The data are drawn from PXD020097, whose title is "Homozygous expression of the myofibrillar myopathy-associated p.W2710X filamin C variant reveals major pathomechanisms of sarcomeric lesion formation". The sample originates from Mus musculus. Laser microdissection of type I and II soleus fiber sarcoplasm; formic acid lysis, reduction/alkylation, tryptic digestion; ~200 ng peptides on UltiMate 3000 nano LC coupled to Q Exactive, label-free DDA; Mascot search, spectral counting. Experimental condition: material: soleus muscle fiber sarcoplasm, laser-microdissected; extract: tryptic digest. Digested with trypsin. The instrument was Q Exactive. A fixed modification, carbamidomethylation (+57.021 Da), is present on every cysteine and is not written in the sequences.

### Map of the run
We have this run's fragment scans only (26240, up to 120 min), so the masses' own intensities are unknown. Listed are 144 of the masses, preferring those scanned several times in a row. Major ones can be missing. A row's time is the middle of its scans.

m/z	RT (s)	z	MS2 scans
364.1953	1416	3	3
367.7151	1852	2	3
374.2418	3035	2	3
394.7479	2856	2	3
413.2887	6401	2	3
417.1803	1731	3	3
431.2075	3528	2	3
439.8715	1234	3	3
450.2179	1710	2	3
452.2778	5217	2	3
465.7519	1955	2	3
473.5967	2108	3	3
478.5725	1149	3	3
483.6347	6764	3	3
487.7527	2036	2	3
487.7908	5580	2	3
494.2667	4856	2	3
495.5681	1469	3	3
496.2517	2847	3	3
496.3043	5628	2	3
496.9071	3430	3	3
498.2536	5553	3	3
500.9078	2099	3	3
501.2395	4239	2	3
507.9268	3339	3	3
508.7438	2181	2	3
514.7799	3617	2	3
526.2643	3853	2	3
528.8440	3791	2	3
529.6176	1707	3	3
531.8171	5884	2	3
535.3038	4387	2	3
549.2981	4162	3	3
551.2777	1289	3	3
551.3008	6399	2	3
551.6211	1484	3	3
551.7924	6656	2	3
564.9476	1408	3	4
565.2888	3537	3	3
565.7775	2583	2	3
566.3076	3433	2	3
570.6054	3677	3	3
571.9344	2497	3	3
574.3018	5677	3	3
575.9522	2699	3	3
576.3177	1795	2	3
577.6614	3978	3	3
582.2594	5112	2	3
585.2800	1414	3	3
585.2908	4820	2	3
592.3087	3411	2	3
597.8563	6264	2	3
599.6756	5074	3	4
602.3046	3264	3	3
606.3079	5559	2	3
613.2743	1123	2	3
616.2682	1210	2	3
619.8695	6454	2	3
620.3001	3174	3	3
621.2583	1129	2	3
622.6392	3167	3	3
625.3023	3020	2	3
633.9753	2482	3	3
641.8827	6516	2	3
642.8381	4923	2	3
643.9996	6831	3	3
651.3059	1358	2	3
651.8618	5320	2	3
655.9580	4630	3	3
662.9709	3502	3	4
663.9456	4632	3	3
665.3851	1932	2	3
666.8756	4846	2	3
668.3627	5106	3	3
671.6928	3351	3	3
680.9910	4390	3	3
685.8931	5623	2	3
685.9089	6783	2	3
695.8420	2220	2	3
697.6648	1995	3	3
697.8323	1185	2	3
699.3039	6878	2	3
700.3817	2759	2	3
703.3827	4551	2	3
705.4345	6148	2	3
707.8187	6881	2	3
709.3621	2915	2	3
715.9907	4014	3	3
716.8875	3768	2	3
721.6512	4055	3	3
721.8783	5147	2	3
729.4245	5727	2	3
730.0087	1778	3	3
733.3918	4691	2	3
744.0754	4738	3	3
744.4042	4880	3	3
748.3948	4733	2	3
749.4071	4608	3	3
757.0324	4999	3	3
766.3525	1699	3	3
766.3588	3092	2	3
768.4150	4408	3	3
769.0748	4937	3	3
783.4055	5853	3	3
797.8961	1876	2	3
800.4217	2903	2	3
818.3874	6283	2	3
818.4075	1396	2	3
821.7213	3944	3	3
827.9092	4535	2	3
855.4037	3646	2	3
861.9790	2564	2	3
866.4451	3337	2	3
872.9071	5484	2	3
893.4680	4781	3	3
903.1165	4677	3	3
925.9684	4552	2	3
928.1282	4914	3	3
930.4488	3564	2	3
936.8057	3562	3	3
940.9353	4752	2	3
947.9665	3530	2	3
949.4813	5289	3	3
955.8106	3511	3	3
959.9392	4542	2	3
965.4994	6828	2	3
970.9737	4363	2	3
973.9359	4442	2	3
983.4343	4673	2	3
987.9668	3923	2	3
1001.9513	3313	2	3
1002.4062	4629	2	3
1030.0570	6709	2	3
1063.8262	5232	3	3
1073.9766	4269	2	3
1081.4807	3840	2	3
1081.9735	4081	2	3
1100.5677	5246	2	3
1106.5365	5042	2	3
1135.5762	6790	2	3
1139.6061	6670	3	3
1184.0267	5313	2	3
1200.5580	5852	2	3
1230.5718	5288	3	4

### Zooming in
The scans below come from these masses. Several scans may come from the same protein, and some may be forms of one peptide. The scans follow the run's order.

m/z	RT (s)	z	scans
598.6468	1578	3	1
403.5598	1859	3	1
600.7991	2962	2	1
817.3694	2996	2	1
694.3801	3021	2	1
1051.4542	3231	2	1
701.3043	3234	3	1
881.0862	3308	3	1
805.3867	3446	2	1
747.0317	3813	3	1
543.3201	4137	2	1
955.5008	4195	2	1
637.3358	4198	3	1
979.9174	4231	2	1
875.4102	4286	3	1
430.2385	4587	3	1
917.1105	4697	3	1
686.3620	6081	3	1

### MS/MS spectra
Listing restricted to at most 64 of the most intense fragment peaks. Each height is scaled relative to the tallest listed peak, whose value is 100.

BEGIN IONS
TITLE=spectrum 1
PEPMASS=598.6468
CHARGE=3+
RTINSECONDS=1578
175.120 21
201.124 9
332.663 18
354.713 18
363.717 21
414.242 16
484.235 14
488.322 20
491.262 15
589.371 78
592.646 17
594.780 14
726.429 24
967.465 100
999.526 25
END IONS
Annotated peaks: 175.12 y1, 488.32 y4, 589.37 y5, 726.43 y6, 363.72 y6++, 414.24 y7++, 999.53 y9, 967.47 b9, 484.24 b9++, 354.71 y6-H2O++, 491.26 y9-H2O++, 332.66 b6-H2O++, 594.78 b11-NH3++, 592.65 precursor-H2O+++, 201.12 SL internal
Proposed peptide: RHEATSLGDTHTLTVR, 0.90
From: Obscurin (Obscn, A2AAJ9)

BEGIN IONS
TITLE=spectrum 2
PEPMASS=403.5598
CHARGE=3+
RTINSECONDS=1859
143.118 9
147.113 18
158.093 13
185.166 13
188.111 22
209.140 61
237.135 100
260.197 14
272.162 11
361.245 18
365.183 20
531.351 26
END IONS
Annotated peaks: 147.11 y1, 260.20 y2, 361.25 y3, 531.35 y5, 237.14 b2, 209.14 a2, 272.16 GLT internal
Proposed peptide: HVPSQEGLTLK, 0.99
From: Obscurin (Obscn, A2AAJ9)

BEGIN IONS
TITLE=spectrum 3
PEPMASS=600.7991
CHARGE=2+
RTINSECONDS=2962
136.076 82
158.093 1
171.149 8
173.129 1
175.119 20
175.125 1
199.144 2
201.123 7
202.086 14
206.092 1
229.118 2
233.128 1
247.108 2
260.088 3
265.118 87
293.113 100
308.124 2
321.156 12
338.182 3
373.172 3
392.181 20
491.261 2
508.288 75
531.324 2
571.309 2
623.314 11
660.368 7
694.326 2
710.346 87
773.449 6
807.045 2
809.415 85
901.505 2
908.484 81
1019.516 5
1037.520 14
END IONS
Annotated peaks: 175.12 y1, 338.18 y2, 508.29 y4, 623.31 y5, 710.35 y6, 809.42 y7, 908.48 y8, 1037.52 y9, 293.11 b2, 392.18 b3, 158.09 y1-NH3, 321.16 y2-NH3, 491.26 y4-NH3, 1019.52 y9-H2O, 265.12 a2, 171.15 VV-CO internal, 199.14 VV internal, 201.12 EV-CO internal, 229.12 EV internal, 260.09 SDG internal, 373.17 SDGL internal, 136.08 imm. Y
Proposed peptide: YEVVSDGLYR, 0.99
From: Obscurin (Obscn, A2AAJ9)

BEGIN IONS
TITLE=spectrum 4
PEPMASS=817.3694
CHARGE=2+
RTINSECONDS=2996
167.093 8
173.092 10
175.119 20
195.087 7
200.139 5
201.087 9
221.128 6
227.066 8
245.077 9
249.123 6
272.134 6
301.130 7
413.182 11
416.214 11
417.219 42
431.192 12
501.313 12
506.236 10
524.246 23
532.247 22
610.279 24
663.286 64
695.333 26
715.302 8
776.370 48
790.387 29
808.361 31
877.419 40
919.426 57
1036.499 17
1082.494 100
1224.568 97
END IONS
Annotated peaks: 175.12 y1, 501.31 y4, 790.39 y6, 919.43 y7, 1082.49 y8, 610.28 y9++, 695.33 y11++, 245.08 b2, 715.30 b6, 272.13 y2-NH3, 227.07 b2-H2O, 808.36 precursor-H2O++, 167.09 GH-CO internal, 195.09 GH internal, 301.13 HY internal
Proposed peptide: EDLGHYECELVNR, 0.99
From: Obscurin (Obscn, A2AAJ9)

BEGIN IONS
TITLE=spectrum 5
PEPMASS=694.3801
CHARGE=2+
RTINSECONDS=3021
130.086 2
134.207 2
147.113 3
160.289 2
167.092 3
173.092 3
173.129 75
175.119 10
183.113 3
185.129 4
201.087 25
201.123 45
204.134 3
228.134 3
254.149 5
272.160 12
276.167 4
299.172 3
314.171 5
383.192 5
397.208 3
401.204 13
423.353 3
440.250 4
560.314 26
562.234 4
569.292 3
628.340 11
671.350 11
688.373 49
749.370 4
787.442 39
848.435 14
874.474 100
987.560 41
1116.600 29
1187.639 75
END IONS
Annotated peaks: 175.12 y1, 276.17 y2, 560.31 y5, 688.37 y6, 787.44 y7, 874.47 y8, 987.56 y9, 1116.60 y10, 1187.64 y11, 201.12 b2, 272.16 b3, 401.20 b4, 671.35 y6-NH3, 183.11 b2-H2O, 254.15 b3-H2O, 383.19 b4-H2O, 173.13 a2, 173.09 AE-CO internal, 201.09 AE internal, 228.13 VQ internal, 314.17 AEL internal
Proposed peptide: TVAELSVQGNLTR, 0.99
From: Obscurin (Obscn, A2AAJ9)

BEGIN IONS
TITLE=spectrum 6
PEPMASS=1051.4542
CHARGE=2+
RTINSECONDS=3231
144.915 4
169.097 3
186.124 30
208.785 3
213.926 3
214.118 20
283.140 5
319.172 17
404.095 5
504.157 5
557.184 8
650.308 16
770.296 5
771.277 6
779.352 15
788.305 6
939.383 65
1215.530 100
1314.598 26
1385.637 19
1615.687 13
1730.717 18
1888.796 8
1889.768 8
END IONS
Annotated peaks: 319.17 y3, 650.31 y6, 779.35 y7, 939.38 y8, 1215.53 y10, 1314.60 y11, 1385.64 y12, 1615.69 y14, 1730.72 y15, 1888.80 y17, 214.12 b2, 788.31 b8, 283.14 b3-H2O, 770.30 b8-H2O, 771.28 b8-NH3, 186.12 a2
Proposed peptide: NVSADDDAVYICETTEGSR, 0.99
From: Obscurin (Obscn, A2AAJ9)

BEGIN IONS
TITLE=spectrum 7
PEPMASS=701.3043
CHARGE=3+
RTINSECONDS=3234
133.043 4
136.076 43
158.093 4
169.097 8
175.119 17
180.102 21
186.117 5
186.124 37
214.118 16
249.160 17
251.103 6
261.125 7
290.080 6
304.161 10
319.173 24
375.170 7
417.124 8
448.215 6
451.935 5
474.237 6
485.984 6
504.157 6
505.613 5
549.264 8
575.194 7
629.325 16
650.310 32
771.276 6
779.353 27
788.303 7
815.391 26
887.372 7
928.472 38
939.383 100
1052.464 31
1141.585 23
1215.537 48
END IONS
The same neutral mass as scan 6, in a different charge state and at about the same time. Shared peaks include scan 6's b2, b8, y3, y6, y7, y8 and y10.
Annotated peaks: 175.12 y1, 319.17 y3, 448.22 y4, 549.26 y5, 650.31 y6, 779.35 y7, 939.38 y8, 1052.46 y9, 1215.54 y10, 214.12 b2, 788.30 b8, 887.37 b9, 158.09 y1-NH3, 771.28 b8-NH3, 186.12 a2, 290.08 CE internal, 417.12 ADDD internal, 133.04 imm. C(cam), 136.08 imm. Y
Proposed peptide: NVSADDDAVYICETTEGSR, 0.99
From: Obscurin (Obscn, A2AAJ9)

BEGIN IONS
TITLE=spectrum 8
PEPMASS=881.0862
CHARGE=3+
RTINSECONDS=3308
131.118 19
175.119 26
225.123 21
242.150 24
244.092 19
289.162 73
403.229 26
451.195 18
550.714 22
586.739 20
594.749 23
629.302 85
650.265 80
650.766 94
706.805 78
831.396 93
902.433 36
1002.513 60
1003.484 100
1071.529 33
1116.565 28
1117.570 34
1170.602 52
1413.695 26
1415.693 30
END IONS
Annotated peaks: 175.12 y1, 289.16 y3, 629.30 y6, 831.40 y8, 902.43 y9, 1003.48 y10, 1116.57 y11, 550.71 b9++, 650.27 b11++, 706.81 b12++, 242.15 QL internal, 244.09 QD internal, 650.77 b11++ isotope, 1117.57 y11 isotope
Proposed peptide: CQLSHEGCQAQLLITATTPQDGGR, 0.90
From: Obscurin (Obscn, A2AAJ9)

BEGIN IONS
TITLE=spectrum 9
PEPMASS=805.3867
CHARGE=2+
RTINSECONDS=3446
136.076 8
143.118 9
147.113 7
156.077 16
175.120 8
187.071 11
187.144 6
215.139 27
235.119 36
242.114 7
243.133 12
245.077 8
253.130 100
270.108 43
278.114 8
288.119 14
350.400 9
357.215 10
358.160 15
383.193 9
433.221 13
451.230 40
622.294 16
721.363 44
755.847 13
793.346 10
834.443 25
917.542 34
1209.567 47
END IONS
Annotated peaks: 156.08 y1, 253.13 y2, 451.23 y4, 622.29 y6, 721.36 y7, 834.44 y8, 1209.57 y11, 187.07 b2, 288.12 b3, 235.12 y2-H2O, 433.22 y4-H2O, 270.11 b3-H2O, 383.19 b4-H2O, 187.14 TL-CO internal, 215.14 TL internal
Proposed peptide: DATLSCQIVGNPTPH, 0.99
From: Obscurin (Obscn, A2AAJ9)

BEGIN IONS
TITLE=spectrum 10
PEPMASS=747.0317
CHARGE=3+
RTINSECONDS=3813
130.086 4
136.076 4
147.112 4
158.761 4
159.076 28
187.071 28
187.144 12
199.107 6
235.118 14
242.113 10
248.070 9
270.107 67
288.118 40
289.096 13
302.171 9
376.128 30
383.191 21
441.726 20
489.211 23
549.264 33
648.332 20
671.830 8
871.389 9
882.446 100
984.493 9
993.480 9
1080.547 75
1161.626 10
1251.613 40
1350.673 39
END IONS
Compared with scan 9, the neutral mass is about 629.31 Da heavier. The peaks in common include that scan's b2 and b3. Moved by the same mass: that scan's y2 to 882.45 (y7 here), y4 to 1080.55 (y9 here), y6 to 1251.61 (y11 here), y7 to 1350.67 (y12 here).
Annotated peaks: 147.11 y1, 549.26 y4, 648.33 y5, 882.45 y7, 441.73 y7++, 1080.55 y9, 1251.61 y11, 1350.67 y12, 187.07 b2, 288.12 b3, 130.09 y1-NH3, 270.11 b3-H2O, 383.19 b4-H2O, 871.39 b8-H2O, 159.08 a2, 199.11 PT internal, 235.12 PH internal, 248.07 SC internal, 289.10 CQ internal, 302.17 TLS internal, 376.13 SCQ internal, 489.21 LSCQ internal
Proposed peptide: DATLSCQIVGNPTPHVSWEK, 0.90
From: Obscurin (Obscn, A2AAJ9)

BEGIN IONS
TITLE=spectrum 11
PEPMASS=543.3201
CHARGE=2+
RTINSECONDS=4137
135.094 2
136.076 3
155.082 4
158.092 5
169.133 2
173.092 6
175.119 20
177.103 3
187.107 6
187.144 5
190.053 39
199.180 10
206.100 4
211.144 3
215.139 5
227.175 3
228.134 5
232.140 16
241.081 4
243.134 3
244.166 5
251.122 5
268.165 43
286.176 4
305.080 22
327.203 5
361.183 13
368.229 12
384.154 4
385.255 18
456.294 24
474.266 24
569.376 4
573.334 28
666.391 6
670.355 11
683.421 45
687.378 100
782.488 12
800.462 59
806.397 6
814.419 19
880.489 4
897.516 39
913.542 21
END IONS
Annotated peaks: 175.12 y1, 232.14 y2, 361.18 y3, 474.27 y4, 573.33 y5, 687.38 y6, 800.46 y7, 913.54 y8, 173.09 b2, 286.18 b3, 158.09 y1-NH3, 670.36 y6-NH3, 155.08 b2-H2O, 268.17 b3-H2O, 187.14 TL-CO internal, 199.18 LL-CO internal, 215.14 TL internal, 227.18 LL internal, 228.13 LN internal, 243.13 LE internal, 327.20 LNV internal
Proposed peptide: ATLLNVLEGR, 0.99
From: Obscurin (Obscn, A2AAJ9)

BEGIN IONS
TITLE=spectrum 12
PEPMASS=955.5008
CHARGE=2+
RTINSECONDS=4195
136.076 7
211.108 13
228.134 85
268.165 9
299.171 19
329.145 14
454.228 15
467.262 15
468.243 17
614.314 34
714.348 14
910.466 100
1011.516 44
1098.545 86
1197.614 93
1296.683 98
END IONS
Annotated peaks: 714.35 y5, 910.47 y7, 1011.52 y8, 1098.55 y9, 1197.61 y10, 1296.68 y11, 228.13 b2, 299.17 b3, 614.31 b6, 211.11 b2-NH3, 329.15 QAE internal, 454.23 PVQE internal, 136.08 imm. Y
Proposed peptide: VQAESVVVSTPVQEFYK, 0.99
From: Obscurin (Obscn, A2AAJ9)

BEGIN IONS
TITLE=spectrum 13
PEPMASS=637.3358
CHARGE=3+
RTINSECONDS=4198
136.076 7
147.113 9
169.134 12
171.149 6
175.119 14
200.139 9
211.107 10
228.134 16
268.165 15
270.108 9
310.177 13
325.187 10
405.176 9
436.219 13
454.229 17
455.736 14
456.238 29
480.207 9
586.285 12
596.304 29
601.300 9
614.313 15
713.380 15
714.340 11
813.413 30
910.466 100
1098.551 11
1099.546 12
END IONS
Same neutral mass as scan 12, in a different charge state and at about the same time. The peaks in common include scan 12's b2, b6, y5, y7 and y9.
Annotated peaks: 147.11 y1, 310.18 y2, 586.29 y4, 714.34 y5, 813.41 y6, 910.47 y7, 455.74 y7++, 1098.55 y9, 228.13 b2, 614.31 b6, 713.38 b7, 211.11 b2-NH3, 596.30 b6-H2O, 200.14 a2, 325.19 PVQ internal, 405.18 QEF internal, 454.23 PVQE internal, 601.30 PVQEF internal, 136.08 imm. Y, 1099.55 y9 isotope
Proposed peptide: VQAESVVVSTPVQEFYK, 0.99
From: Obscurin (Obscn, A2AAJ9)

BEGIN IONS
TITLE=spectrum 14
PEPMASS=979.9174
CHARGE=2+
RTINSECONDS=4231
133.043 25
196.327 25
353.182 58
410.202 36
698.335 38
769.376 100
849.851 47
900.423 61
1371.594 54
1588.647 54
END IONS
Annotated peaks: 698.34 y5, 769.38 y6, 1371.59 y12, 1588.65 y14, 849.85 y15-H2O++, 353.18 b3-H2O, 410.20 b4-H2O, 133.04 imm. C(cam)
Proposed peptide: ELQGCGTDDDVAMCFIK, 0.90
From: Obscurin (Obscn, A2AAJ9)

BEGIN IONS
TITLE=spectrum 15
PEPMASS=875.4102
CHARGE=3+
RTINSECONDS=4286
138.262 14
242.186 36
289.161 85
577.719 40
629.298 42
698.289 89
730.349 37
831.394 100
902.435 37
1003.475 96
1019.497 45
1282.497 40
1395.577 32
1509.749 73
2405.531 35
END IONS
Annotated peaks: 289.16 y3, 629.30 y6, 730.35 y7, 831.39 y8, 902.44 y9, 1003.48 y10, 577.72 b10++, 1282.50 b11, 1395.58 b12, 698.29 b12++
Proposed peptide: CQ(-nh3)LSHEGCQAQLLITATTPQDGGR, 0.15 / CQLSHEGCQ(-nh3)AQLLITATTPQDGGR, 0.15
Localization is not certain.
From: Obscurin (Obscn, A2AAJ9), if the peptide is right

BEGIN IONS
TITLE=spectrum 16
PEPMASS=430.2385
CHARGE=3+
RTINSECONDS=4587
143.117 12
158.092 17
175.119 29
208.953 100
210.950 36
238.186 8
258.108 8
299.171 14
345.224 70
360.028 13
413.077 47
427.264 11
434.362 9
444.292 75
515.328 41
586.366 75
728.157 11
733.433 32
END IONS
Annotated peaks: 175.12 y1, 345.22 y3, 444.29 y4, 515.33 y5, 586.37 y6, 733.43 y7, 299.17 b3, 427.26 y4-NH3, 158.09 a2, 258.11 GEA internal
Proposed peptide: NAIGEAFAAVGLR, 0.99
From: Obscurin (Obscn, A2AAJ9)

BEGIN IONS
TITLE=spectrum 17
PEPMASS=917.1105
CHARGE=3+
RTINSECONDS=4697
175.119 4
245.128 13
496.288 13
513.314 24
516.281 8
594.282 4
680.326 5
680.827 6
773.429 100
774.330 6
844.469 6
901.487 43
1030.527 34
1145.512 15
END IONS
Annotated peaks: 175.12 y1, 513.31 y4, 773.43 y6, 844.47 y7, 901.49 y8, 1030.53 y9, 516.28 b5, 1145.51 b11, 496.29 y4-NH3, 245.13 PF internal
Proposed peptide: ATPFVEGEDAQITCTVEGAPYPQIR, 0.90
From: Obscurin (Obscn, A2AAJ9)

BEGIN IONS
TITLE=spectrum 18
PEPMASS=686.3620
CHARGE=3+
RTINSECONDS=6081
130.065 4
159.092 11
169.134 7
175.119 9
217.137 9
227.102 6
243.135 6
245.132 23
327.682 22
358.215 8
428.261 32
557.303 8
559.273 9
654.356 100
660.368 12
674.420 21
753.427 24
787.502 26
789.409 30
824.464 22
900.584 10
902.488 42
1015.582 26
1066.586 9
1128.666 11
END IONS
Annotated peaks: 175.12 y1, 428.26 y4, 557.30 y5, 654.36 y6, 327.68 y6++, 753.43 y7, 824.46 y8, 1066.59 y10, 559.27 b6, 227.10 PE internal, 243.14 EL internal, 159.09 imm. W
Proposed peptide: TGDTAIFWVELAVPEGPVR, 0.90
From: Obscurin (Obscn, A2AAJ9)
Probably co-isolated: LMLLLEVISGER [z=2] - 245.13 b2, 358.22 b3, 660.37 y6, 789.41 y7, 902.49 y8, 1015.58 y9, 1128.67 y10

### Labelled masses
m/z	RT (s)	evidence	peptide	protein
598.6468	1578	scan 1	RHEATSLGDTHTLTVR	Obscn
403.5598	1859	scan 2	HVPSQEGLTLK	Obscn
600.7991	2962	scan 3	YEVVSDGLYR	Obscn
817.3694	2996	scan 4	EDLGHYECELVNR	Obscn
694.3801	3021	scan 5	TVAELSVQGNLTR	Obscn
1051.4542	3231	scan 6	NVSADDDAVYICETTEGSR	Obscn
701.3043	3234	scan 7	NVSADDDAVYICETTEGSR	Obscn
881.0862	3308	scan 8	CQLSHEGCQAQLLITATTPQDGGR	Obscn
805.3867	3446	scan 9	DATLSCQIVGNPTPH	Obscn
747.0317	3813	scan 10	DATLSCQIVGNPTPHVSWEK	Obscn
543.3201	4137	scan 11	ATLLNVLEGR	Obscn
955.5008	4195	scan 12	VQAESVVVSTPVQEFYK	Obscn
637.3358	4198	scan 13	VQAESVVVSTPVQEFYK	Obscn
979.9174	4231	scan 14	ELQGCGTDDDVAMCFIK	Obscn
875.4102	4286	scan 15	CQ(-nh3)LSHEGCQAQLLITATTPQDGGR (only a guess)	Obscn, if the peptide is right
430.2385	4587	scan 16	NAIGEAFAAVGLR	Obscn
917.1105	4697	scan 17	ATPFVEGEDAQITCTVEGAPYPQIR	Obscn
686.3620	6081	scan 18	TGDTAIFWVELAVPEGPVR	Obscn

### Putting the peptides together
- Scans 1, 2, 3, 4, 5, 6, 7, 8, 9, 10, 11, 12, 13, 14, 16, 17 and 18: 15 peptides of Obscurin (Obscn, A2AAJ9). These scans cover residues 25-44, 85-97, 391-422, 432-450, 2197-2212, 2767-2776, 3393-3403, 3573-3596, 6706-6722, 6738-6754, 7065-7089, 7124-7136 and 7618-7627 of its 8886 residues. Scan 15 may belong here too.